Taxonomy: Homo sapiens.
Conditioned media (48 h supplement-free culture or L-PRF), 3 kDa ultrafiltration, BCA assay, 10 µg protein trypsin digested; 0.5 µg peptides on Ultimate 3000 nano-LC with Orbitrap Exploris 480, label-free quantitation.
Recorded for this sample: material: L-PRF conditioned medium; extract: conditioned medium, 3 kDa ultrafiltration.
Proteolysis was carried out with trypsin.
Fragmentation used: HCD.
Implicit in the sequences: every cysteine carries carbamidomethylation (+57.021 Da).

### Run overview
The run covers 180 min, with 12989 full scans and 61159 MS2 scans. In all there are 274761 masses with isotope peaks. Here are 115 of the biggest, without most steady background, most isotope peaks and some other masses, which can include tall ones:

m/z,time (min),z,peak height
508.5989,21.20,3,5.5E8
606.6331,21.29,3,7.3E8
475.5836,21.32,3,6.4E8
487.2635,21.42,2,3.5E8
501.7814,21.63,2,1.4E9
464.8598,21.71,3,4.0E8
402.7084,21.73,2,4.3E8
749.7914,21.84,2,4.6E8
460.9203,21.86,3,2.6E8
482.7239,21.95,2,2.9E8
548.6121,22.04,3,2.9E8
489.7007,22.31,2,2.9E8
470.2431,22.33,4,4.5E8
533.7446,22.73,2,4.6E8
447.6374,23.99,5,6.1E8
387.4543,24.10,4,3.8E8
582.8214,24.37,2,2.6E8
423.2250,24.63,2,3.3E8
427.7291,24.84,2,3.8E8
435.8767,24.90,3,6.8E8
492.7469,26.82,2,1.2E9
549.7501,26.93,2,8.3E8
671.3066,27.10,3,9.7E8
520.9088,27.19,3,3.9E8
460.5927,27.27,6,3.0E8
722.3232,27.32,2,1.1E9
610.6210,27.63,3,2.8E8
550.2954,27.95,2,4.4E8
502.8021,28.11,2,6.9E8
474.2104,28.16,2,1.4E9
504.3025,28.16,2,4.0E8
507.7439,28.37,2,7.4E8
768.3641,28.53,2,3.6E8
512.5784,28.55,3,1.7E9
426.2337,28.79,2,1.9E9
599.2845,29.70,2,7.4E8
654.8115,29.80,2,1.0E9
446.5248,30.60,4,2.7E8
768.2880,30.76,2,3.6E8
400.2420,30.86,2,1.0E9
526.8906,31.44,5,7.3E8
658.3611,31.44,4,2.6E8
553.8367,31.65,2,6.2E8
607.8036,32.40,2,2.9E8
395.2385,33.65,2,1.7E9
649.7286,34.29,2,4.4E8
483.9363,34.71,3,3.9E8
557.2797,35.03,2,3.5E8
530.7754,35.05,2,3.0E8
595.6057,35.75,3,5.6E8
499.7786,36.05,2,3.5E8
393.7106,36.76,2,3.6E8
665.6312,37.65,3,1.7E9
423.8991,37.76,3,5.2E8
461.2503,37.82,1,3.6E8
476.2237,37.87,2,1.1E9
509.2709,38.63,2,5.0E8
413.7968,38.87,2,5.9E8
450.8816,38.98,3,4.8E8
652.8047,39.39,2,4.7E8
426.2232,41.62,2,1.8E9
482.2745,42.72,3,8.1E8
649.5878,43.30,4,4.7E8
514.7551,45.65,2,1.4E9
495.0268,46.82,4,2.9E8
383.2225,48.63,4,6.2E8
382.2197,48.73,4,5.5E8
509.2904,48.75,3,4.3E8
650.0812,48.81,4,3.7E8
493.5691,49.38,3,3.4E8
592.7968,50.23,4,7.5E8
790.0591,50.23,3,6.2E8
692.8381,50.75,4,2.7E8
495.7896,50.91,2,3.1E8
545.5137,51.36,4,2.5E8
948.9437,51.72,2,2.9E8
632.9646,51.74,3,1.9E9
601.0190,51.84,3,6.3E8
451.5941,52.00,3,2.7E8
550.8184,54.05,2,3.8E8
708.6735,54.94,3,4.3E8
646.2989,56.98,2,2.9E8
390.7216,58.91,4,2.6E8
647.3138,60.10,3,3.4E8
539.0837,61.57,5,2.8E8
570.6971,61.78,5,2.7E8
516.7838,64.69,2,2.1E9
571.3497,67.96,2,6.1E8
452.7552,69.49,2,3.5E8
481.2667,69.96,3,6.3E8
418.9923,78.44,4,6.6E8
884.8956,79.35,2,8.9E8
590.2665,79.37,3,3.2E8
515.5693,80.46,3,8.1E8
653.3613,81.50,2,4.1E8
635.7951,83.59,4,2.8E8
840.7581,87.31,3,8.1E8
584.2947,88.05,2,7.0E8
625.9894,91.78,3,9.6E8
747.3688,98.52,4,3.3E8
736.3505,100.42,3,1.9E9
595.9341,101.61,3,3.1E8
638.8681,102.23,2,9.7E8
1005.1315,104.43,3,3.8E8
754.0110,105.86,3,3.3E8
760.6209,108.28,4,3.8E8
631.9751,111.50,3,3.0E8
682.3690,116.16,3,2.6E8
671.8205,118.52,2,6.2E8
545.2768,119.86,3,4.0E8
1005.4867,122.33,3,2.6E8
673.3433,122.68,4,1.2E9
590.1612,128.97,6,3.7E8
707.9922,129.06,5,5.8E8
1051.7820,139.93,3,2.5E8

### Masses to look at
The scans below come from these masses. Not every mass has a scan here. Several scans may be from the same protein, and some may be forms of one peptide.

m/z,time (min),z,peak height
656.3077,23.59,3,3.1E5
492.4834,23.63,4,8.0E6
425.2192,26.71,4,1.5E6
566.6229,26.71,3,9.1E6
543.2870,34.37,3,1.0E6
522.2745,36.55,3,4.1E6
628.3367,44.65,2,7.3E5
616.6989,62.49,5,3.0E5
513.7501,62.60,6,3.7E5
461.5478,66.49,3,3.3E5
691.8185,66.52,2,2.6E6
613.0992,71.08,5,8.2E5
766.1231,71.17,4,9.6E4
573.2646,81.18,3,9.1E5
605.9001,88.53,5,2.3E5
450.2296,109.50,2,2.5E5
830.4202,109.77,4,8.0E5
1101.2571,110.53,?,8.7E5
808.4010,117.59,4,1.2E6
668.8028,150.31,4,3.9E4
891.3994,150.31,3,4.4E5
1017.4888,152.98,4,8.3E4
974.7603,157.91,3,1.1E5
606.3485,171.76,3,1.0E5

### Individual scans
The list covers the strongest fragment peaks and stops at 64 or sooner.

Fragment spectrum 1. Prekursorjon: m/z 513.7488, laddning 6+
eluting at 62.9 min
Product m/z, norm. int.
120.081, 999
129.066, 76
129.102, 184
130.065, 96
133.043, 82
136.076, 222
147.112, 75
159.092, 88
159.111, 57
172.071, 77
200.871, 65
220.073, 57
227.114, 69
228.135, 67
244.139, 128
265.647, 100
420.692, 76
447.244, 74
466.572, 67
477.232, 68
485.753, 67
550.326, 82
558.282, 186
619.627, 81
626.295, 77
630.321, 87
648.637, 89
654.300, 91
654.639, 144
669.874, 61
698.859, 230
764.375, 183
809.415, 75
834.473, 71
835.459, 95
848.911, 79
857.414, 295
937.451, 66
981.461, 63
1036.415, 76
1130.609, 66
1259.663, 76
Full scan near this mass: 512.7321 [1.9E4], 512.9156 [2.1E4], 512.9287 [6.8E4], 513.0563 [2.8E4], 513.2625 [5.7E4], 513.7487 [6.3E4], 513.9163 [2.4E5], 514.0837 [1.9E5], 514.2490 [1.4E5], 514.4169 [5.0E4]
Peak labels: y1 +K at 147.11; y9 at 1130.61; y10 +E at 1259.66; y10^2 at 630.32; y11^2 +H at 698.86; y12^2 +M at 764.38; y15^2 +CSV at 937.45; y16^3 +S at 654.30; b2 +SR at 244.14; b4 +WQ at 558.28; b7 +QGN at 857.41; b8^2 +I at 485.75; y1-18 at 129.10; y14-17^2 at 848.91; b2-17 at 227.11; b7-17^2 at 420.69; b8-17^2 at 477.23; internal GN at 172.07; internal NI at 228.14; immonium F at 120.08; immonium C(cam) at 133.04; immonium W at 159.09; y16^3 isotope at 654.64
Best hit: SRWQQGNIFSCSVMHEALH(ox)NRFTQK (confidence 70%); or SRWQQGNIFSCSVM(ox)HEALHNRFTQK (confidence 20%)
Too few site-determining ions to place the modification firmly.

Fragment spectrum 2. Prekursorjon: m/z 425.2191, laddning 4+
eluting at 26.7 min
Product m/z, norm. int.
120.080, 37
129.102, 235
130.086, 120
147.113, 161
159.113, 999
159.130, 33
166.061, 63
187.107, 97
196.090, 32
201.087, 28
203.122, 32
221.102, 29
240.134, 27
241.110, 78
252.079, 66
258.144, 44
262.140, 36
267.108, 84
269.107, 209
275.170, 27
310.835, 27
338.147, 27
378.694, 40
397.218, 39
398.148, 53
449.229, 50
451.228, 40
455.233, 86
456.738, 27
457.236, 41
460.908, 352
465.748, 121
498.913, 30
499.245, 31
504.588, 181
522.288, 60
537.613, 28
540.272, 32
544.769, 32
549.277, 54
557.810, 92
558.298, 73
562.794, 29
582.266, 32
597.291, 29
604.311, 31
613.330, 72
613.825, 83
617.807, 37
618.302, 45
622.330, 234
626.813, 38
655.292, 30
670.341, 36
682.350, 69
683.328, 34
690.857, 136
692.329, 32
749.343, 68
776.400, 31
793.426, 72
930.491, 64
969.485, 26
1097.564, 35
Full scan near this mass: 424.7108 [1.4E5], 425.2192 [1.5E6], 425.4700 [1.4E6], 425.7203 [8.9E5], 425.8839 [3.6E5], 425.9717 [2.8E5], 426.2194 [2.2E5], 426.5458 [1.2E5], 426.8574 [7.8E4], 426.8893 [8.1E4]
Peak labels: y1 +K at 147.11; y2 +Q at 275.17; y6 at 793.43; y6^2 at 397.22; y7 +H at 930.49; y7^2 at 465.75; y7^3 at 310.84; y8^2 +L at 522.29; y9^2 +A at 557.81; y10^2 +E at 622.33; y11^2 +H at 690.86; y11^3 at 460.91; y12^3 +M at 504.59; y12^4 at 378.69; y13^3 +V at 537.61; b2 +SV at 187.11; b6 at 655.29; y1-18 at 129.10; y1-17 at 130.09; y2-17 at 258.14; y6-17 at 776.40; y7-18^2 at 456.74; y7-17^2 at 457.24; y10-18^2 at 613.33; y10-17^2 at 613.83; y11-17^2 at 682.35; a2 at 159.11; internal EA at 201.09; internal MH-28 at 241.11; internal HE at 267.11; internal MH at 269.11; internal HEA at 338.15; internal MHE at 398.15; internal HEAL at 451.23; immonium F at 120.08
Best hit: SVMHEALHNRFTQK (confidence 99%)

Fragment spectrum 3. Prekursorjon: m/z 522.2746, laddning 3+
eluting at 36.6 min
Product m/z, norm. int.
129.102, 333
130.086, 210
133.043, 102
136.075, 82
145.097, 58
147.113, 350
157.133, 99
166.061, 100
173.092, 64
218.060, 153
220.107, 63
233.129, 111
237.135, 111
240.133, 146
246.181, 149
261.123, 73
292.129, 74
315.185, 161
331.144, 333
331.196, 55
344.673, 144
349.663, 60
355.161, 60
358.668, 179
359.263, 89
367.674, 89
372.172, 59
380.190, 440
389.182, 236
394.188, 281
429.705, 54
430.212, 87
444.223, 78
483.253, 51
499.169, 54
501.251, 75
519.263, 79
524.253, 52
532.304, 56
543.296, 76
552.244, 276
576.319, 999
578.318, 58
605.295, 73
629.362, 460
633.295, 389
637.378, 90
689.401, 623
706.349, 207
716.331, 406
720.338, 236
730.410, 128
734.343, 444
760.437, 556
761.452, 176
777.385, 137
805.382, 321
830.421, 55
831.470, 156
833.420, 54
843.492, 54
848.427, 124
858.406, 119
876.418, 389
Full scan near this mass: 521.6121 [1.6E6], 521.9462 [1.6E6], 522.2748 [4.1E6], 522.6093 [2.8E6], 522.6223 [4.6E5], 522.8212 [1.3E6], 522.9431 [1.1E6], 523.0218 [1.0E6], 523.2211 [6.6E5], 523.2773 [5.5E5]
Peak labels: y1 +K at 147.11; y2 +V at 246.18; y3 +L at 359.26; y5 +GC at 576.32; y6 +L at 689.40; y7 +A at 760.44; y8 +A at 831.47; b7 at 633.30; b8 +T at 734.34; b8^2 at 367.67; b9 +A at 805.38; b10 +A at 876.42; y1-18 at 129.10; y1-17 at 130.09; b8-18 at 716.33; b8-18^2 at 358.67; b9-18^2 at 394.19; b10-18 at 858.41; b10-18^2 at 429.71; a7 at 605.30; a8 at 706.35; a9 at 777.39; a10 at 848.43; internal TA-28 at 145.10; internal TA at 173.09; internal GC at 218.06; internal LGC at 331.14; internal GCLV at 430.21; immonium C(cam) at 133.04
Best hit: SRSTSGGTAALGCLVK (confidence 99%)

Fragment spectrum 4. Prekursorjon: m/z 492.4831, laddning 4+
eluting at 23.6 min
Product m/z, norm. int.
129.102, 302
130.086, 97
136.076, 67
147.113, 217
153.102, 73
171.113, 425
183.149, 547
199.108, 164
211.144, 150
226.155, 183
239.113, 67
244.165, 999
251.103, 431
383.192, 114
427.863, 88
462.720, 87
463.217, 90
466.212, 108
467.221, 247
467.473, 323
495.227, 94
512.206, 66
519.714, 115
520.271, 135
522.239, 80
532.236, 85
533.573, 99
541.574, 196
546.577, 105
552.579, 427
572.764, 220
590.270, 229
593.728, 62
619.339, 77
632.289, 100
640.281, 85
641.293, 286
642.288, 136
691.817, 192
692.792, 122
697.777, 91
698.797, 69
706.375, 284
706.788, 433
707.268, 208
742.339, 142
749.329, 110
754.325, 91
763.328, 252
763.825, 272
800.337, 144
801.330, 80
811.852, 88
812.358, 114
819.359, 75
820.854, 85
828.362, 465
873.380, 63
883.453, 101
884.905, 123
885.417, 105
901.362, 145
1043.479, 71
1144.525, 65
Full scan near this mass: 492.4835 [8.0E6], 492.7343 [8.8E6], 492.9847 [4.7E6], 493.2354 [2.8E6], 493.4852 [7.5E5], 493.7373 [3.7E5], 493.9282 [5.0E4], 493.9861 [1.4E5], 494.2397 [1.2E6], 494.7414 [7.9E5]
Peak labels: y1 +K at 147.11; y2 +P at 244.17; y7 at 883.45; y8 +C at 1043.48; y8^2 at 522.24; y9 +T at 1144.53; y9^2 at 572.76; y10^2 +H at 641.29; y10^3 at 427.86; y11^2 +T at 691.82; y12^2 +T at 742.34; y12^3 at 495.23; y13^3 +D at 533.57; y14^2 +G at 828.36; y14^3 at 552.58; y15^2 +L at 884.91; y15^3 at 590.27; y16^4 +P at 467.22; b2 +TP at 199.11; b9^2 at 462.72; b13^2 at 749.33; b14^3 +P at 532.24; y1-18 at 129.10; y1-17 at 130.09; y2-18 at 226.16; y10-18^2 at 632.29; y14-18^2 at 819.36; a2 at 171.11; internal PL-28 at 183.15; internal PL at 211.14; internal TH at 239.11; internal PLGD at 383.19; internal PRCPE at 640.28; b9^2 isotope at 463.22; y16^4 isotope at 467.47
Best hit: TPLGDTTHTCPRCPEPK (confidence 99%)

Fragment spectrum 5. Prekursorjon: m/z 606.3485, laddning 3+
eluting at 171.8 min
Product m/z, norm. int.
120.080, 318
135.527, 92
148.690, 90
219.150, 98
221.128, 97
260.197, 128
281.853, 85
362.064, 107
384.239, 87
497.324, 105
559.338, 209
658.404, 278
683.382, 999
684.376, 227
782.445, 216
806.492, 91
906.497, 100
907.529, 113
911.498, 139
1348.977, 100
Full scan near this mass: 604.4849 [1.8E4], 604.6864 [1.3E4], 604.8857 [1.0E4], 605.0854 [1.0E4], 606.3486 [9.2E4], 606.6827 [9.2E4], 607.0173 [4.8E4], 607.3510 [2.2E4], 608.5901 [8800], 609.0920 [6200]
Peak labels: y2 +LK at 260.20; y5 +ADI at 559.34; y6 +V at 658.40; b3 +RNL at 384.24; b4 +L at 497.32; b6 +AD at 683.38; b7 +V at 782.45; b8 +E at 911.50; immonium F at 120.08
Best hit: RNLLADVETFVADILK (confidence 90%)

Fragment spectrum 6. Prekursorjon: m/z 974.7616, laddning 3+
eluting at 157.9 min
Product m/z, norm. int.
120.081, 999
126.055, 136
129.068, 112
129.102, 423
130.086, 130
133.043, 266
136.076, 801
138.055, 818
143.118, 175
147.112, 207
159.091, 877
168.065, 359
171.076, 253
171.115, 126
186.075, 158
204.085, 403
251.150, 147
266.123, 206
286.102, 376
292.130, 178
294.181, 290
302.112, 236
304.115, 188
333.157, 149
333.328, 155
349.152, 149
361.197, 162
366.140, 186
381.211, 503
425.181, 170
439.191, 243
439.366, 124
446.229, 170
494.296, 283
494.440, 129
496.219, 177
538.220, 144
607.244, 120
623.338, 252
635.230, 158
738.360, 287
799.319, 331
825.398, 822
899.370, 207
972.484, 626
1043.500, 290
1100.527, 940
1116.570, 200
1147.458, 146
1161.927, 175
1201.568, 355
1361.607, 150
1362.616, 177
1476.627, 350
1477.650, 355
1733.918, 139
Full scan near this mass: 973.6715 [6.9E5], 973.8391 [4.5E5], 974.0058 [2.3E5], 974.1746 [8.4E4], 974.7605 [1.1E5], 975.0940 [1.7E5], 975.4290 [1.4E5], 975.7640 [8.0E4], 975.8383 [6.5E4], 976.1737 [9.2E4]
Peak labels: y1 +K at 147.11; y2 +F at 294.18; y3 +S at 381.21; y4 +L at 494.30; y5 +E at 623.34; y6 +D at 738.36; y7 +S at 825.40; y9 +AF at 1043.50; y10 +G at 1100.53; y11 +T at 1201.57; y12 +C at 1361.61; y13 +D at 1476.63; b3 +STD at 304.12; b5 +YA at 538.22; b7 +NF at 799.32; b10 +YQG at 1147.46; y1-18 at 129.10; y1-17 at 130.09; b2-18 at 171.08; b3-18 at 286.10; b6-17 at 635.23; internal YQ at 292.13; internal WD at 302.11; internal ANF at 333.16; internal YAN at 349.15; internal NFY at 425.18; internal YANF at 496.22; immonium F at 120.08; immonium C(cam) at 133.04; immonium Y at 136.08; immonium W at 159.09; y12 isotope at 1362.62
Best hit: STDYANFYQGLWDCTGAFSDELSFK (confidence 99%)

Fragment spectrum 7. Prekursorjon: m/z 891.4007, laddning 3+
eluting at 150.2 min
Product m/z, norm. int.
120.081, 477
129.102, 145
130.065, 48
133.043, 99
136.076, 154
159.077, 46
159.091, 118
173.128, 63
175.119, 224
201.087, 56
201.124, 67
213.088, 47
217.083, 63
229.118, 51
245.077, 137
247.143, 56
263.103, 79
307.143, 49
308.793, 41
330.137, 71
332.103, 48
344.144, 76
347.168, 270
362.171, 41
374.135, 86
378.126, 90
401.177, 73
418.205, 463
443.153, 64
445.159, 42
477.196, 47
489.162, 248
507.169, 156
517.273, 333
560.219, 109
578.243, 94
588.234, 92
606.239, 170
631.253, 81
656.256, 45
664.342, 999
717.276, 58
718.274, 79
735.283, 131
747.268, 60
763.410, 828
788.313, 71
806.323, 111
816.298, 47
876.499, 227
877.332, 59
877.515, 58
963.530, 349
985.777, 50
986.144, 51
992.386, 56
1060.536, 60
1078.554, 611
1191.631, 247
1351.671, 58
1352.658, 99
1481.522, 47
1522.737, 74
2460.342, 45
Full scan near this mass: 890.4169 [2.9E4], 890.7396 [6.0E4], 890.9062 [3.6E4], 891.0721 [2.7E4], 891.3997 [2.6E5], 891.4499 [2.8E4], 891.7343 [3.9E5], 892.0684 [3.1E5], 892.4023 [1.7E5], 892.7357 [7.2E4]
Peak labels: y1 +R at 175.12; y3 +GD at 347.17; y4 +A at 418.21; y5 +V at 517.27; y6 +F at 664.34; y7 +V at 763.41; y8 +L at 876.50; y9 +S at 963.53; y10 +D at 1078.55; y11 +L at 1191.63; y12 +C at 1351.67; y14 +GN at 1522.74; b2 +ED at 245.08; b4 +FD at 507.17; b5 +V at 606.24; b6 +E at 735.28; b7 +A at 806.32; b9 +AD at 992.39; y3-17 at 330.14; y4-17 at 401.18; y10-18 at 1060.54; b3-18 at 374.14; b4-18 at 489.16; b5-18 at 588.23; b6-18 at 717.28; b7-18 at 788.31; a2 at 217.08; a5 at 578.24; internal SA at 159.08; internal SL-28 at 173.13; internal EA at 201.09; internal SL at 201.12; internal VE at 229.12; internal VF at 247.14; internal DF at 263.10; internal GNC at 332.10; internal DVE at 344.14; internal FDV at 362.17; internal DFDV at 477.20; immonium F at 120.08; immonium C(cam) at 133.04
Best hit: EDFDVEAADSAGNCLDSLVFVAGDR (confidence 99%)

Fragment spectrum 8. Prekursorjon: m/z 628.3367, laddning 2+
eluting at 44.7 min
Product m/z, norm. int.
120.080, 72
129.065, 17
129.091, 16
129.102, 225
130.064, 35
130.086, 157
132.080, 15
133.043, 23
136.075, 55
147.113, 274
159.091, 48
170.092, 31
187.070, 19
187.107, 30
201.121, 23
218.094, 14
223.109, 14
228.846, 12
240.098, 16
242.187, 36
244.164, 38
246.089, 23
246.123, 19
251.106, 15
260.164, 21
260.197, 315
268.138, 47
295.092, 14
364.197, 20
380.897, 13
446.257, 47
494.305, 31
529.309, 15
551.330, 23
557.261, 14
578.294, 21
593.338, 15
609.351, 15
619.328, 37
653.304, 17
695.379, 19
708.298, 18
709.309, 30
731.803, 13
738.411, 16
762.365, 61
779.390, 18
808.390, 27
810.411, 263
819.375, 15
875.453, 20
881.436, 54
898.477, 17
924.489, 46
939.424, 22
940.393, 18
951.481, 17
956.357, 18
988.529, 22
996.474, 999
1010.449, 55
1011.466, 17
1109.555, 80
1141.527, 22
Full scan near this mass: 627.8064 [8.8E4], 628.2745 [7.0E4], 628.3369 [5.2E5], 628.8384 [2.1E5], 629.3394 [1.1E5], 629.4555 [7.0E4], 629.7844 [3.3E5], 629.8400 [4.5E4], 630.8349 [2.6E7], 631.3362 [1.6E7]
Peak labels: y1 +K at 147.11; y2 +I at 260.20; y4 +AD at 446.26; y8 at 762.37; y9 +I at 875.45; y10 +I at 988.53; b2 +(pyro)-QR at 268.14; b4 +II at 494.31; b5 +G at 551.33; b7 +GS at 695.38; b8 +D at 810.41; b9 +A at 881.44; b10 +D at 996.47; b11 +I at 1109.56; y1-18 at 129.10; y1-17 at 130.09; y2-18 at 242.19; b3-17 at 364.20; parent-18^2 at 619.33; internal DA at 187.07
Best hit: (pyro)-QRIIGGSDADIK (confidence 99%)

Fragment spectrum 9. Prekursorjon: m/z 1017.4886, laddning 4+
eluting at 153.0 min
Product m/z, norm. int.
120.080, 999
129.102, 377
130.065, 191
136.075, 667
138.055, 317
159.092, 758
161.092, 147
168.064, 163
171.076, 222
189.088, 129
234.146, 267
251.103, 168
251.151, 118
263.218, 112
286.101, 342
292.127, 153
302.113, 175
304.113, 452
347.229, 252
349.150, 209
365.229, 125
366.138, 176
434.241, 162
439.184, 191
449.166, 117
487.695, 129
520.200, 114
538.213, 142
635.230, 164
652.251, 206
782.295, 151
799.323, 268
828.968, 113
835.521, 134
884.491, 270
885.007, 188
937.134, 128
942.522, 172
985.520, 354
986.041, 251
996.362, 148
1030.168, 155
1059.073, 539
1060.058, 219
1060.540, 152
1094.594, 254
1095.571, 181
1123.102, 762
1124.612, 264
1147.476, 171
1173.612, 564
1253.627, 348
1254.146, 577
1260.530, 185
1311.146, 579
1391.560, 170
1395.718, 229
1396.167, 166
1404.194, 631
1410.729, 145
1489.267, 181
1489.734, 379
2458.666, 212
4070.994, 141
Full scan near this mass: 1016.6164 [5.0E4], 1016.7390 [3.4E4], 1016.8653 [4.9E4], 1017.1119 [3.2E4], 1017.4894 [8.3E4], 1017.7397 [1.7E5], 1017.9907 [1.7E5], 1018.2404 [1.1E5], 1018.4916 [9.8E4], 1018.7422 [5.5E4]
Relative to scan 6, the neutral mass is about 1144.66 Da heavier. Shared peaks include scan 6's b3, b5, b7 and b10.
Peak labels: y2 +SK at 234.15; y3 +L at 347.23; y7 at 835.52; y15^2 at 884.49; y17^2 +SD at 985.52; y18^2 +F at 1059.07; y19^2 +A at 1094.59; y20^2 +G at 1123.10; y21^2 +T at 1173.61; y22^2 +C at 1253.63; y23^2 +D at 1311.15; y24^2 +W at 1404.19; y26^2 +GL at 1489.27; b2 +ST at 189.09; b3 +D at 304.11; b5 +YA at 538.21; b6 +N at 652.25; b7 +F at 799.32; b10 +YQG at 1147.48; b11 +L at 1260.53; y1-18 at 129.10; b2-18 at 171.08; b3-18 at 286.10; b4-18 at 449.17; b5-18 at 520.20; b6-17 at 635.23; b7-17 at 782.30; a2 at 161.09; internal YQ at 292.13; internal WD at 302.11; internal YAN at 349.15; immonium F at 120.08; immonium Y at 136.08; immonium W at 159.09
Best hit: STDYANFYQGLWDCTGAFSDELSFKRGDVIYILSK (confidence 99%)

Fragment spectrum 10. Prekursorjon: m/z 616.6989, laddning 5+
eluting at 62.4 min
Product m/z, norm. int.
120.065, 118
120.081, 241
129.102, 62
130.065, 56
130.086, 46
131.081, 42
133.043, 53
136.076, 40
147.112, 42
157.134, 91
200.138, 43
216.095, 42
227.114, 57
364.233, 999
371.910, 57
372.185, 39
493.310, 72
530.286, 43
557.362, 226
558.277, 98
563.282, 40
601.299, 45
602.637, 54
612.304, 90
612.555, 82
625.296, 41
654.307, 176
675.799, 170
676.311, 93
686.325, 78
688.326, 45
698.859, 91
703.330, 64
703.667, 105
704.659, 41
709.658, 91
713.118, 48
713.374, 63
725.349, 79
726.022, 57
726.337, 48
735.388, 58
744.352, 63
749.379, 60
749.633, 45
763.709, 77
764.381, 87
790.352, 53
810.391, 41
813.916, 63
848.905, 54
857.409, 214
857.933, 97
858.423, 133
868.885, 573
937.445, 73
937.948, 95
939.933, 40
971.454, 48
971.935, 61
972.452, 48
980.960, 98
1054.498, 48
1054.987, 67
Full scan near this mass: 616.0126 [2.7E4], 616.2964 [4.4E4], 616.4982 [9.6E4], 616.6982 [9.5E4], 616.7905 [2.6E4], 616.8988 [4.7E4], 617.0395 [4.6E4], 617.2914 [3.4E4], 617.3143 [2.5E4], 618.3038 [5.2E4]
Peak labels: y1 +K at 147.11; y8^2 at 530.29; y11^2 +HEA at 698.86; y12^2 +M at 764.38; y13^2 +V at 813.92; y15^2 +CS at 937.45; y15^3 at 625.30; y16^2 +S at 980.96; y16^3 at 654.31; y17^2 +F at 1054.50; y17^3 at 703.33; b4 at 558.28; b5 +Q at 686.33; b6^2 +G at 372.19; b7 +N at 857.41; b12^2 at 726.34; y1-18 at 129.10; y1-17 at 130.09; y14-17^2 at 848.91; y16-17^2 at 972.45; b2-17 at 227.11; b6-18 at 725.35; immonium F at 120.08; immonium C(cam) at 133.04; y17^3 isotope at 703.67; y15^2 isotope at 937.95
Best hit: SRWQQGNIFSCSVMHEALH(ox)NRFTQK isolated at M+2 (confidence 60%); or SRWQQGNIFSCSVMH(ox)EALHNRFTQK isolated at M+2 (confidence 15%); or SRWQQGNIFSCSVM(ox)HEALHNRFTQK isolated at M+2 (confidence 15%)
Too few site-determining ions to place the modification firmly.

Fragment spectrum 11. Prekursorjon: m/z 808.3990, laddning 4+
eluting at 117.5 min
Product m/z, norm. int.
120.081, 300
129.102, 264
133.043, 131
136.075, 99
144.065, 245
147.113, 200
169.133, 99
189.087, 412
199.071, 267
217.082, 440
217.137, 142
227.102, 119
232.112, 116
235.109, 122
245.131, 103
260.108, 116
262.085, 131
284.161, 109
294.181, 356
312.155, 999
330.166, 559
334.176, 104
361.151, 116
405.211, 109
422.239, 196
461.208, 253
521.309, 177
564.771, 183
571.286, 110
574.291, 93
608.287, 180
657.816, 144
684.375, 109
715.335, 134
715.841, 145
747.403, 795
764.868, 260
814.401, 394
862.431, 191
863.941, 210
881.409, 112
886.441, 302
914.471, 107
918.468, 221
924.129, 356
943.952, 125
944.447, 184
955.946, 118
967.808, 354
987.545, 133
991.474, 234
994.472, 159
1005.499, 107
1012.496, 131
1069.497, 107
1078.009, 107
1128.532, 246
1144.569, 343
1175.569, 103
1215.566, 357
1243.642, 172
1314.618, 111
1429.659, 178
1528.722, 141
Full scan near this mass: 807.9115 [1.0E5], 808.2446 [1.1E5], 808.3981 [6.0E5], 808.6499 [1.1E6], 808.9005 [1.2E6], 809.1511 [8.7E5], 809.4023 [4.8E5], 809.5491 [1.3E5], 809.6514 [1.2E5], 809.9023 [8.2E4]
Peak labels: y1 +K at 147.11; y2 +F at 294.18; y3 +Q at 422.24; y4 +V at 521.31; y6 +PE at 747.40; y7 +D at 862.43; y8 +E at 991.47; y9 +H at 1128.53; y9^2 at 564.77; y10 +S at 1215.57; y10^2 at 608.29; y11^2 +V at 657.82; y12 +D at 1429.66; y12^2 at 715.34; y13 +V at 1528.72; y13^2 at 764.87; y14^2 +V at 814.40; y15^2 +V at 863.94; y16^2 +C at 943.95; y17^2 +T at 994.47; y23^3 at 886.44; y24^3 +I at 924.13; y25^3 +M at 967.81; y26^3 +L at 1005.50; b2 +DT at 217.08; b3 +L at 330.17; b4 +M at 461.21; b5 +I at 574.29; b8 +SRT at 918.47; b10 +PE at 1144.57; b11 +V at 1243.64; y1-18 at 129.10; y3-17 at 405.21; b2-18 at 199.07; b3-18 at 312.16; a2 at 189.09; internal LM-28 at 217.14; internal PE at 227.10; internal CV-28 at 232.11; internal LM at 245.13; internal CV at 260.11; internal TC at 262.09; internal VTC at 361.15; immonium F at 120.08; immonium C(cam) at 133.04; y12^2 isotope at 715.84; y16^2 isotope at 944.45
Best hit: DTLMISRTPEVTCVVVDVSHEDPEVQFK (confidence 99%)

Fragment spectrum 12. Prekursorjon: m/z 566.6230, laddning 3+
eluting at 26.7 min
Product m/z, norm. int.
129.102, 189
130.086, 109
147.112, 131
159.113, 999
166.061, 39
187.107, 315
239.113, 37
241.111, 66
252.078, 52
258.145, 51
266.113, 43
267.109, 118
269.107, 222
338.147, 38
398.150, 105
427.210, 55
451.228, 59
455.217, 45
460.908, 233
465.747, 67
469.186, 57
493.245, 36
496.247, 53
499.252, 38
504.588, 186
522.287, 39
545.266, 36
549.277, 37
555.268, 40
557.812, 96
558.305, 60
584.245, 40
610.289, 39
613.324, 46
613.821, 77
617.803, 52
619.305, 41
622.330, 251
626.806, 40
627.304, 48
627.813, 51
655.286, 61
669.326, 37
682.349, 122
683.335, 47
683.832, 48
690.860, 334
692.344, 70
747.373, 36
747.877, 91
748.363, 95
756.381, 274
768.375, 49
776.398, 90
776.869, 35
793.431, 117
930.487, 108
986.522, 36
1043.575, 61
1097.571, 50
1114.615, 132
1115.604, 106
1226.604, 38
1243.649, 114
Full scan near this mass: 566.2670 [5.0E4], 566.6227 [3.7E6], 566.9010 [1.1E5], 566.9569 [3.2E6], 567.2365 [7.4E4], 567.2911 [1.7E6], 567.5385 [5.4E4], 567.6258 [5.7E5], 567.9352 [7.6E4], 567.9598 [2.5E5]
Same neutral mass as scan 2, at another charge and at about the same time. Recurring here: that scan's y7, y7^2, y8^2, y9^2, y10^2, y11^2, y11^3 and y12^3.
Peak labels: y1 +K at 147.11; y6 at 793.43; y7 +H at 930.49; y7^2 at 465.75; y8 +L at 1043.58; y8^2 at 522.29; y9 +A at 1114.62; y9^2 at 557.81; y10 +E at 1243.65; y10^2 at 622.33; y11^2 +H at 690.86; y11^3 at 460.91; y12^2 +M at 756.38; y12^3 at 504.59; b2 +SV at 187.11; b5 +MHE at 584.25; b6 +A at 655.29; b7 +L at 768.38; y1-18 at 129.10; y1-17 at 130.09; y2-17 at 258.15; y6-17 at 776.40; y9-17 at 1097.57; y10-18^2 at 613.32; y10-17^2 at 613.82; y11-17^2 at 682.35; y12-18^2 at 747.37; y12-17^2 at 747.88; a2 at 159.11; internal HE-28 at 239.11; internal MH-28 at 241.11; internal HE at 267.11; internal MH at 269.11; internal HEA at 338.15; internal MHE at 398.15; internal HEAL at 451.23; internal MHEA at 469.19
Best hit: SVMHEALHNRFTQK (confidence 99%)

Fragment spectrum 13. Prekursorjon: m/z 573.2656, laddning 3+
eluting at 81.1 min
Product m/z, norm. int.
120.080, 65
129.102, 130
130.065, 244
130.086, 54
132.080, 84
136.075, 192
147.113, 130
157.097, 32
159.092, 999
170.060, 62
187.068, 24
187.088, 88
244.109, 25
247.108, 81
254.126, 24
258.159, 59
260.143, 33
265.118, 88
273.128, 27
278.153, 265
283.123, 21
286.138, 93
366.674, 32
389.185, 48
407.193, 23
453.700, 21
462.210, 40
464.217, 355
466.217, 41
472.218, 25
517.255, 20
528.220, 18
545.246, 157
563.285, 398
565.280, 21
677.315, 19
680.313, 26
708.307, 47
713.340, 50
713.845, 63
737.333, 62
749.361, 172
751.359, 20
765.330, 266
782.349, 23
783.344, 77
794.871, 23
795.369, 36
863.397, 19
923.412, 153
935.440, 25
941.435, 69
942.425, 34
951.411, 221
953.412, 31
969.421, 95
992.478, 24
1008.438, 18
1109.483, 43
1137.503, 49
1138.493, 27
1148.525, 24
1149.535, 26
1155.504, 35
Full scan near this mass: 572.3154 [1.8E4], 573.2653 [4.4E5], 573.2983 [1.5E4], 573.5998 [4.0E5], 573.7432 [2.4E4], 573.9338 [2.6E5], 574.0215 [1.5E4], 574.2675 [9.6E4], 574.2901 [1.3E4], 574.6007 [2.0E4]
Peak labels: y1 +K at 147.11; y2 +M at 278.15; y3 +E at 407.19; y4 +G at 464.22; y5 +V at 563.29; y6 +W at 749.36; y7 +W at 935.44; y11^2 at 713.34; y12^2 +Y at 794.87; b6 at 783.34; b7 +W at 969.42; b8 +W at 1155.50; y1-18 at 129.10; y1-17 at 130.09; y2-18 at 260.14; y3-18 at 389.19; y6-17^2 at 366.67; b4-18 at 545.25; b4-18^2 at 273.13; b5-18 at 708.31; b6-18 at 765.33; b7-18 at 951.41; a2 at 265.12; internal VG at 157.10; internal GW at 244.11; internal VGE at 286.14; internal WVGE at 472.22; immonium Y at 136.08; immonium W at 159.09; y11^2 isotope at 713.85; y12^2 isotope at 795.37
Best hit: EYNRYGWWVGEMK (confidence 99%)

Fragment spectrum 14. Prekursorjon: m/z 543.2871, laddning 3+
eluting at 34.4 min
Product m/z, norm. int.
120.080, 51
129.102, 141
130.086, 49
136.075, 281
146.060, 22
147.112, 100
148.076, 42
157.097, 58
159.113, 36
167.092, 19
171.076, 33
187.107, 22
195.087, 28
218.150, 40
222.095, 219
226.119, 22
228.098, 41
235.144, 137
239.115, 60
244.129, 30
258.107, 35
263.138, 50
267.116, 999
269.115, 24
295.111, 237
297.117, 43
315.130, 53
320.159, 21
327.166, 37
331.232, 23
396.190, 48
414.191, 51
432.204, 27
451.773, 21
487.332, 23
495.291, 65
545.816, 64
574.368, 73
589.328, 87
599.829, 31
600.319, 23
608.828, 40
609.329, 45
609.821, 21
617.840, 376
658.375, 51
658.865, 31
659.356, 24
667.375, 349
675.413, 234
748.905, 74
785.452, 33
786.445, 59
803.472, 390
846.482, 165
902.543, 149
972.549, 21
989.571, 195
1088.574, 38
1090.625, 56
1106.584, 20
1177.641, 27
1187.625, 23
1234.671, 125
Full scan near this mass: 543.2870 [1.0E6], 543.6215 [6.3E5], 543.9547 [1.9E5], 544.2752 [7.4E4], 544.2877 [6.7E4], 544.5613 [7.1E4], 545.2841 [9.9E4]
Peak labels: y1 +K at 147.11; y2 +A at 218.15; y3 +L at 331.23; y4 +R at 487.33; y5 +S at 574.37; y6 +T at 675.41; y7 +Q at 803.47; y8 +V at 902.54; y8^2 at 451.77; y9 +S at 989.57; y9^2 at 495.29; y10 +T at 1090.63; y10^2 at 545.82; y11 +S at 1177.64; y11^2 at 589.33; y12 +G at 1234.67; y12^2 at 617.84; y13^2 +V at 667.38; y14^2 +Y at 748.91; b2 +MY at 295.11; y1-18 at 129.10; y1-17 at 130.09; y7-18 at 785.45; y7-17 at 786.45; y9-17 at 972.55; y12-18^2 at 608.83; y12-17^2 at 609.33; y13-17^2 at 658.87; a2 at 267.12; internal VG at 157.10; internal SV-28 at 159.11; internal SV at 187.11; internal VGS-18 at 226.12; internal YV-28 at 235.14; internal VGS at 244.13; internal YV at 263.14; internal YVG at 320.16; immonium Y at 136.08
Best hit: MYVGSTSVQTSRLAK (confidence 99%)

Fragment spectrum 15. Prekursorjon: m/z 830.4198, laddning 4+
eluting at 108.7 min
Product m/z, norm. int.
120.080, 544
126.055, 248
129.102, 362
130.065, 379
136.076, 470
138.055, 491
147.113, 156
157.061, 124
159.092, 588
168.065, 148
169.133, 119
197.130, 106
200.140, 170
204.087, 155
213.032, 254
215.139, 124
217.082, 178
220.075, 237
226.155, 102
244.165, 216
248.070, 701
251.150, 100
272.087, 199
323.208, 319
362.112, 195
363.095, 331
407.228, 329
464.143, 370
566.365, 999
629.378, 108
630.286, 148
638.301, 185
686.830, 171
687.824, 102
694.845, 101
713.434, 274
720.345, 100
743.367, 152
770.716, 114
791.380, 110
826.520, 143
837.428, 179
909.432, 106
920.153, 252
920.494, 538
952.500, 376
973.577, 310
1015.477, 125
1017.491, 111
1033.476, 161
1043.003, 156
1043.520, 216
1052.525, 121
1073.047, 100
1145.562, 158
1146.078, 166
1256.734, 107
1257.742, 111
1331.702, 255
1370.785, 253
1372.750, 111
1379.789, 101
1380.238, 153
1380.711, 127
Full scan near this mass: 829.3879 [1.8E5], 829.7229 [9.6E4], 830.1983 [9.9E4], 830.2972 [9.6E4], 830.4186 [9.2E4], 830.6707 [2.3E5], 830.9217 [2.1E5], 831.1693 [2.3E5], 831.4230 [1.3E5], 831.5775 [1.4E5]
Peak labels: y1 +K at 147.11; y2 +P at 244.17; y5 +PPK at 566.37; y6 +F at 713.43; y7 +L at 826.52; y8 +F at 973.58; y11 +PSV at 1256.73; y13 +GG at 1370.79; y25^3 at 920.15; y26^3 +P at 952.50; b2 +SC at 248.07; b3 +D at 363.10; b4 +T at 464.14; y1-18 at 129.10; y2-18 at 226.16; a2 at 220.08; internal PPK at 323.21; immonium F at 120.08; y25^3 isotope at 920.49; y11 isotope at 1257.74
Best hit: SCDTPPPCPRCPAPELLGGPSVFLFPPKPK (confidence 90%)

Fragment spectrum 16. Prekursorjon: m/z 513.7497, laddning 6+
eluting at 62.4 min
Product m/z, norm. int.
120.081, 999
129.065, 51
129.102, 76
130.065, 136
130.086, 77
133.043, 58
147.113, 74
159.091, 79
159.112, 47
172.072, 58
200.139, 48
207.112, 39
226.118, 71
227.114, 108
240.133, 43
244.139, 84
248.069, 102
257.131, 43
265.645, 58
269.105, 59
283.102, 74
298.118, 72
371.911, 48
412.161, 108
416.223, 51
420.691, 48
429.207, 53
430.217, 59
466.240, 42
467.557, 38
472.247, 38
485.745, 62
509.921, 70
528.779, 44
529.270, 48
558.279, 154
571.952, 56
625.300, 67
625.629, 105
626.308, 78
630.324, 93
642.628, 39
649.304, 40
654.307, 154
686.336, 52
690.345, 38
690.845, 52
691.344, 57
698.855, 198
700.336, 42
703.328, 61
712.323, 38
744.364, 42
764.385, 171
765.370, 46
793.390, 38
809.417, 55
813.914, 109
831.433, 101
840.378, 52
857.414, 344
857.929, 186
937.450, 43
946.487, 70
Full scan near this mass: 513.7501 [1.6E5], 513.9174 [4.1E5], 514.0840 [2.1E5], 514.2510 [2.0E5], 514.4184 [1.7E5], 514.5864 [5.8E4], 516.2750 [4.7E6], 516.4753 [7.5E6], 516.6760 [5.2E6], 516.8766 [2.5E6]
Peak labels: y1 +K at 147.11; y7 at 946.49; y10^2 +EAL at 630.32; y11^2 +H at 698.86; y11^3 at 466.24; y12^2 +M at 764.39; y12^3 at 509.92; y13^2 +V at 813.91; y14^3 +S at 571.95; y15^2 +C at 937.45; y15^3 at 625.30; y16^3 +S at 654.31; y17^3 +F at 703.33; b2 +SR at 244.14; b3 +W at 430.22; b4 +Q at 558.28; b5 +Q at 686.34; b7 +GN at 857.41; b7^2 at 429.21; b8^2 +I at 485.75; y1-18 at 129.10; y1-17 at 130.09; y11-17^2 at 690.35; b2-17 at 227.11; b7-17 at 840.38; b7-17^2 at 420.69; internal GN at 172.07; internal SC at 248.07; internal MH at 269.11; immonium F at 120.08; immonium C(cam) at 133.04; immonium W at 159.09; y15^3 isotope at 625.63; y11-17^2 isotope at 690.85; y11-17^2 2nd isotope at 691.34
Best hit: SRWQQGNIFSCSVMHEALH(ox)NRFTQK (confidence 50%); or SRWQQGNIFSCSVM(ox)HEALHNRFTQK (confidence 45%)
Too few site-determining ions to place the modification firmly.

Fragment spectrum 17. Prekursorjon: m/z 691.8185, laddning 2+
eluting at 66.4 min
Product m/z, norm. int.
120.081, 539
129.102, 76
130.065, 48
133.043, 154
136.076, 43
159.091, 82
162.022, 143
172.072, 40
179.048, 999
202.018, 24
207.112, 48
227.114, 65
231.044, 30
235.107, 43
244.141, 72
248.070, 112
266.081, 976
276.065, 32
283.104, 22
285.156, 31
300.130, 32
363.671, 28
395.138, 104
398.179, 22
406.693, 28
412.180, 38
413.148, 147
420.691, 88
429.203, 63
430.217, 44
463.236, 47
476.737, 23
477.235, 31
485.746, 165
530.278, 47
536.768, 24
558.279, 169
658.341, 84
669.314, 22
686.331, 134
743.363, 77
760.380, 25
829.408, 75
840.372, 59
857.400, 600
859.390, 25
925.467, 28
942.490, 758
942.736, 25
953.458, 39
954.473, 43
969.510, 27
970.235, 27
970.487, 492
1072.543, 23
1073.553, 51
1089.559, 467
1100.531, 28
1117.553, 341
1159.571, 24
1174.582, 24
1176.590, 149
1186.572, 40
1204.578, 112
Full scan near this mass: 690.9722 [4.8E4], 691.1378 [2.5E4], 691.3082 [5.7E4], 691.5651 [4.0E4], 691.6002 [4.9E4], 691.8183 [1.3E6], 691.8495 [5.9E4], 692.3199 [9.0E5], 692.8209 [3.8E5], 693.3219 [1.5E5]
Peak labels: y1 +C at 179.05; y2 +S at 266.08; y3 +F at 413.15; b2 +SR at 244.14; b3 +W at 430.22; b4 +Q at 558.28; b5 +Q at 686.33; b6 +G at 743.36; b7 +N at 857.40; b7^2 at 429.20; b8 +I at 970.49; b8^2 at 485.75; b9 +F at 1117.55; b10 +S at 1204.58; y2-18 at 248.07; y3-18 at 395.14; b2-17 at 227.11; b5-17 at 669.31; b6-17^2 at 363.67; b7-17 at 840.37; b7-17^2 at 420.69; b8-17 at 953.46; b8-18^2 at 476.74; b8-17^2 at 477.24; b9-17 at 1100.53; b10-18 at 1186.57; a5 at 658.34; a7 at 829.41; a8 at 942.49; a9 at 1089.56; a10 at 1176.59; internal GN at 172.07; internal FS-28 at 207.11; internal FS at 235.11; internal GNI at 285.16; internal QGN at 300.13; immonium F at 120.08; immonium C(cam) at 133.04; immonium W at 159.09
Best hit: SRWQQGNIFSC (confidence 99%)

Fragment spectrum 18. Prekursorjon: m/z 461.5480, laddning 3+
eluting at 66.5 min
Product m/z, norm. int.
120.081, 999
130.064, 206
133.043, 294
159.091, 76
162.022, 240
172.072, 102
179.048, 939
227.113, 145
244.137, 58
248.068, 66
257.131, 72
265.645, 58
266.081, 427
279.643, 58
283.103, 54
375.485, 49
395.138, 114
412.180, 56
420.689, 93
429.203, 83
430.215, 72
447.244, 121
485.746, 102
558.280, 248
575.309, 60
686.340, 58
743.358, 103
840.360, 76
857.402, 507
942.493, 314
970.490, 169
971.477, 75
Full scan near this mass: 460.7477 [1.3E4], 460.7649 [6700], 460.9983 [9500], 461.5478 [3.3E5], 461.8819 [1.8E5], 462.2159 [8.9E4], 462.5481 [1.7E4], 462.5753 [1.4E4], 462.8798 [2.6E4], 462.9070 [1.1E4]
The same neutral mass as scan 17, at another charge and at about the same time. Recurring here: that scan's b5, b6, b7, b7^2, b8, b8^2, y1 and y2.
Peak labels: y1 +C at 179.05; y2 +S at 266.08; b2 +SR at 244.14; b3 +W at 430.22; b4 +Q at 558.28; b4^2 at 279.64; b5 +Q at 686.34; b6 +G at 743.36; b7 +N at 857.40; b7^2 at 429.20; b8 +I at 970.49; b8^2 at 485.75; y2-18 at 248.07; y3-18 at 395.14; b2-17 at 227.11; b7-17^2 at 420.69; a8 at 942.49; internal GN at 172.07; immonium F at 120.08; immonium C(cam) at 133.04; immonium W at 159.09
Best hit: SRWQQGNIFSC (confidence 99%)

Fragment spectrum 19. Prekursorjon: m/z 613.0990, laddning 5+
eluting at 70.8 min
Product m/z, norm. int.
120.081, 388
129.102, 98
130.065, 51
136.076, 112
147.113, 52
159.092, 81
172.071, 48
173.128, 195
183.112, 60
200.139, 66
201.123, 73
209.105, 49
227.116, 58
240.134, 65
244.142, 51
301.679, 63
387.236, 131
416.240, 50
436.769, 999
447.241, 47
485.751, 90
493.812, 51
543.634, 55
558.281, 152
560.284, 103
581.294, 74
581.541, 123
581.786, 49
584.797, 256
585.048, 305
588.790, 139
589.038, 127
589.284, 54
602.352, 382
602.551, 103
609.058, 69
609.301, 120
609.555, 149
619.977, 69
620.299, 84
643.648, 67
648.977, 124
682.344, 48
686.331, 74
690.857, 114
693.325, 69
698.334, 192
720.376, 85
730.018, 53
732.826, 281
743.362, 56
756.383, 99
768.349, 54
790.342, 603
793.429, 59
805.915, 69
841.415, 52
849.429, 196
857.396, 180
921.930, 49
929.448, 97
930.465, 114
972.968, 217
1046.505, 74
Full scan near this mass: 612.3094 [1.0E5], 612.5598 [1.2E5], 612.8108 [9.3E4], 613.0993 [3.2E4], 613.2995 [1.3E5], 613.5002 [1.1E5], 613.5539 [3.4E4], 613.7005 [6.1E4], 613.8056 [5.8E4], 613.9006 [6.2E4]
Compared with scan 2, this peptide measures about 1363.61 Da heavier. The peaks in common include that scan's y1, y6 and y11^2.
Peak labels: y1 +K at 147.11; y6 at 793.43; y11^2 at 690.86; y12^2 +M at 756.38; y13^2 +V at 805.92; y14^2 +S at 849.43; y15^2 +C at 929.45; y15^3 at 619.98; y16^2 +S at 972.97; y16^3 at 648.98; y17^2 +F at 1046.51; b2 +SR at 244.14; b4 +WQ at 558.28; b5 +Q at 686.33; b6 +G at 743.36; b7 +N at 857.40; b8^2 +I at 485.75; y1-18 at 129.10; y11-17^2 at 682.34; b2-17 at 227.12; immonium F at 120.08; immonium W at 159.09
Best hit: SRWQQGNIFSCSVMHEALHNRFTQK (confidence 99%)

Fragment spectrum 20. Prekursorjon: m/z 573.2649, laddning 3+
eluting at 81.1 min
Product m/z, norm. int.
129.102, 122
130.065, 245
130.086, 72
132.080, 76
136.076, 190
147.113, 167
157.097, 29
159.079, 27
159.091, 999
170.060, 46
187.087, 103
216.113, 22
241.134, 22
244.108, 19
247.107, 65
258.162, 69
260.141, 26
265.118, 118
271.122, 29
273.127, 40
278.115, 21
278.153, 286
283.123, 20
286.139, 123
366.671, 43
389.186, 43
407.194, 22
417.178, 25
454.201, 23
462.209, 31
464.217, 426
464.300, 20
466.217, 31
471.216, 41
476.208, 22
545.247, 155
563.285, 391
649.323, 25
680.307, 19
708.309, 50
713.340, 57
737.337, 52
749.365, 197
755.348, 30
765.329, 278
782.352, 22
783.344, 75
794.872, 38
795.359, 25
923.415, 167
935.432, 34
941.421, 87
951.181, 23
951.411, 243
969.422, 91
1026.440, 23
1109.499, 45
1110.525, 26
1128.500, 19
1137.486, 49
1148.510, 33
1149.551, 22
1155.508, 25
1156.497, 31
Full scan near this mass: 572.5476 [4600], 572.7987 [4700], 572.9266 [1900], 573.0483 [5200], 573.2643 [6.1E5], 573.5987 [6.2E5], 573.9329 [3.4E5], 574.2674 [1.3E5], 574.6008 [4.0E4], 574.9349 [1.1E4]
The same precursor as scan 13 and at about the same time. Shared peaks include scan 13's y1, y2, y3, y4, y5, y6, y11^2 and y12^2.
Peak labels: y1 +K at 147.11; y2 +M at 278.15; y3 +E at 407.19; y4 +G at 464.22; y5 +V at 563.29; y6 +W at 749.37; y11^2 at 713.34; y12^2 +Y at 794.87; b6 at 783.34; b7 +W at 969.42; b8 +W at 1155.51; y1-18 at 129.10; y1-17 at 130.09; y2-18 at 260.14; y3-18 at 389.19; y6-17^2 at 366.67; b4-18 at 545.25; b4-18^2 at 273.13; b5-18 at 708.31; b6-18 at 765.33; b7-18 at 951.41; b7-18^2 at 476.21; b8-18 at 1137.49; a2 at 265.12; a6 at 755.35; a7 at 941.42; internal VG at 157.10; internal GW-28 at 216.11; internal GW at 244.11; internal YN at 278.12; internal VGE at 286.14; internal VGEM at 417.18; immonium Y at 136.08; immonium W at 159.09
Best hit: EYNRYGWWVGEMK (confidence 99%)

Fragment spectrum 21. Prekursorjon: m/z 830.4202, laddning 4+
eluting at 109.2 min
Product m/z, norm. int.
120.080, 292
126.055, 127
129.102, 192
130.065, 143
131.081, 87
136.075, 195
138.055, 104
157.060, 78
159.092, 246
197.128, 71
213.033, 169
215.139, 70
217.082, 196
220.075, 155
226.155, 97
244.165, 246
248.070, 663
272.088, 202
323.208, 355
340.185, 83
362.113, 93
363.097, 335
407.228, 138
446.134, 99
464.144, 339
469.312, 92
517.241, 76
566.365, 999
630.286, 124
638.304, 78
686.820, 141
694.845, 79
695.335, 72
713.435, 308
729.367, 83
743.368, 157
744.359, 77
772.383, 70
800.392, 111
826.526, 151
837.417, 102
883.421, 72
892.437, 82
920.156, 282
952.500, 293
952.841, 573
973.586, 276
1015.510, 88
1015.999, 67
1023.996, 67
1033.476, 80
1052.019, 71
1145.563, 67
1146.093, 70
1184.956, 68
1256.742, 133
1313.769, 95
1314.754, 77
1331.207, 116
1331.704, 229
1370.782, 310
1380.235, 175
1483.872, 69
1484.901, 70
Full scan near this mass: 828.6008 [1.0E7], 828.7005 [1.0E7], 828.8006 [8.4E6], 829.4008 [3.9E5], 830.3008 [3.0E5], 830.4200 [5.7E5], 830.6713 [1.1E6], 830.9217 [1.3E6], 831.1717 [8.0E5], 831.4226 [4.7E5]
Same precursor as scan 15. Shared peaks include that scan's y5, y6, y7, y8, y11, y13, y25^3 and y26^3.
Peak labels: y2 +PK at 244.17; y4 +PK at 469.31; y5 +P at 566.37; y6 +F at 713.44; y7 +L at 826.53; y8 +F at 973.59; y11 +PSV at 1256.74; y12 +G at 1313.77; y13 +G at 1370.78; y14 +L at 1483.87; y24^2 at 1331.21; y25^3 +P at 920.16; y26^3 +P at 952.50; b2 +SC at 248.07; b3 +D at 363.10; b4 +T at 464.14; y1-18 at 129.10; y2-18 at 226.16; b4-18 at 446.13; a2 at 220.08; internal DT at 217.08; internal PPK at 323.21; internal PEL at 340.19; immonium F at 120.08; y26^3 isotope at 952.84; y24^2 isotope at 1331.70
Best hit: SCDTPPPCPRCPAPELLGGPSVFLFPPKPK (confidence 99%)

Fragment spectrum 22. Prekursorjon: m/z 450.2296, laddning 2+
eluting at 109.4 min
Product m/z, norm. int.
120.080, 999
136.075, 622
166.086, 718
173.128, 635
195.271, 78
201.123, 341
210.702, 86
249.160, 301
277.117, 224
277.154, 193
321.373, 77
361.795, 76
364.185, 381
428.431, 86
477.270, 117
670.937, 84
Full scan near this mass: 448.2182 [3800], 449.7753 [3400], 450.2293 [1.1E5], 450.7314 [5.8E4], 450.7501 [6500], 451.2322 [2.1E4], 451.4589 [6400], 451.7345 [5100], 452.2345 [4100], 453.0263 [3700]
Peak labels: y1 +F at 166.09; b2 +SI at 201.12; b3 +Y at 364.19; b4 +L at 477.27; y2-18 at 277.12; a2 at 173.13; internal IY-28 at 249.16; internal IY at 277.15; immonium F at 120.08; immonium Y at 136.08
Best hit: SIYLQEF (confidence 95%)

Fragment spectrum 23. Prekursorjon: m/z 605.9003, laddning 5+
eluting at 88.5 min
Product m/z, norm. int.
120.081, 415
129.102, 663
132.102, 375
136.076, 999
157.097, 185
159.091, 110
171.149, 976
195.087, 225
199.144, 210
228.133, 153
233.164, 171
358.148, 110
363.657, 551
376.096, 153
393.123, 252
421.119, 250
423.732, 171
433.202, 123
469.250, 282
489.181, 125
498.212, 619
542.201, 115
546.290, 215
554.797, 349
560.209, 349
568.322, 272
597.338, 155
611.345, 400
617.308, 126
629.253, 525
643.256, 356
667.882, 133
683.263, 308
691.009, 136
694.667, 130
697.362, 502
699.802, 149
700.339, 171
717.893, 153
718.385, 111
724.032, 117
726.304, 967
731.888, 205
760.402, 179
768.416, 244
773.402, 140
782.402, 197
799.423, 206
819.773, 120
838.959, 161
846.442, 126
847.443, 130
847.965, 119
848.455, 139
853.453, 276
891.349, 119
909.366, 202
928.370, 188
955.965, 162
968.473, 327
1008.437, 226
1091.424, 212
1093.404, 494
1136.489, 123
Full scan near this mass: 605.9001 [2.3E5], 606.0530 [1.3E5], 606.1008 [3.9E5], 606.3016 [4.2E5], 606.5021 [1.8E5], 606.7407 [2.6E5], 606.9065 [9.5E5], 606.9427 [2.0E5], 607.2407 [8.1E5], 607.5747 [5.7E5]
Peak labels: y4 at 469.25; y5 +V at 568.32; y6 +E at 697.36; y8 +GV at 853.45; y9 +D at 968.47; y14^2 at 846.44; b2 +VV at 199.14; y1-18 at 129.10; y12-17^2 at 700.34; a2 at 171.15; immonium F at 120.08; immonium Y at 136.08; immonium W at 159.09
Best hit: VVDVSHEDPEVQFKWYVDGVEVHNAK (confidence 90%)

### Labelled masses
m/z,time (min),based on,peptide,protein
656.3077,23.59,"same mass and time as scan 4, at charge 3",TPLGDTTHTCPRCPEPK,IGHG3
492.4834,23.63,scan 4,TPLGDTTHTCPRCPEPK,IGHG3
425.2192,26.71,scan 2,SVMHEALHNRFTQK,IGHG3
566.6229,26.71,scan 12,SVMHEALHNRFTQK,IGHG3
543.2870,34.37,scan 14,MYVGSTSVQTSRLAK,C1S
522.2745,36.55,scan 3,SRSTSGGTAALGCLVK,IGHG3
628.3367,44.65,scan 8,(pyro)-QRIIGGSDADIK,C1S
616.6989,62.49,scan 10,SRWQQGNIFSCSVMHEALH(ox)NRFTQK isolated at M+2 (site uncertain),IGHG3
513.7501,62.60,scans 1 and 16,SRWQQGNIFSCSVMHEALH(ox)NRFTQK (site uncertain),IGHG3
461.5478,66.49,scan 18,SRWQQGNIFSC,IGHG3
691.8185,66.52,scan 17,SRWQQGNIFSC,IGHG3
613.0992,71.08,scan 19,SRWQQGNIFSCSVMHEALHNRFTQK,IGHG3
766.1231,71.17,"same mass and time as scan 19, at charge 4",SRWQQGNIFSCSVMHEALHNRFTQK,IGHG3
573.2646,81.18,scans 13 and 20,EYNRYGWWVGEMK,SKAP2
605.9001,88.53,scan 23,VVDVSHEDPEVQFKWYVDGVEVHNAK,IGHG3
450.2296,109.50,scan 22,SIYLQEF,SKAP2
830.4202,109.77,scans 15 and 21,SCDTPPPCPRCPAPELLGGPSVFLFPPKPK,IGHG3
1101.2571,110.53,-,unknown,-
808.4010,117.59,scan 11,DTLMISRTPEVTCVVVDVSHEDPEVQFK,IGHG3
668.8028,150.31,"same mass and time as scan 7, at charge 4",EDFDVEAADSAGNCLDSLVFVAGDR,C1S
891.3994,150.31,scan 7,EDFDVEAADSAGNCLDSLVFVAGDR,C1S
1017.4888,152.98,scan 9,STDYANFYQGLWDCTGAFSDELSFKRGDVIYILSK,SKAP2
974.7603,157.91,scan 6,STDYANFYQGLWDCTGAFSDELSFK,SKAP2
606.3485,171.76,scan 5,RNLLADVETFVADILK,SKAP2

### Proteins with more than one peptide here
- Scans 1, 2, 3, 4, 10, 11, 12, 15, 16, 17, 18, 19, 21 and 23: 8 peptides of Immunoglobulin heavy constant gamma 3 (IGHG3, P01860). These scans cover residues 15-30, 102-118, 149-218 and 345-369 of its 446 residues.
- Scans 5, 6, 9, 13, 20 and 22: 5 peptides of Src kinase-associated phosphoprotein 2 (SKAP2, O75563). These scans cover residues 18-33, 57-63 and 295-342 of its 359 residues.
- Scans 7, 8 and 14: 3 peptides of Complement C1s subcomponent (C1S, P09871). These scans cover residues 221-245, 436-447 and 485-499 of its 688 residues.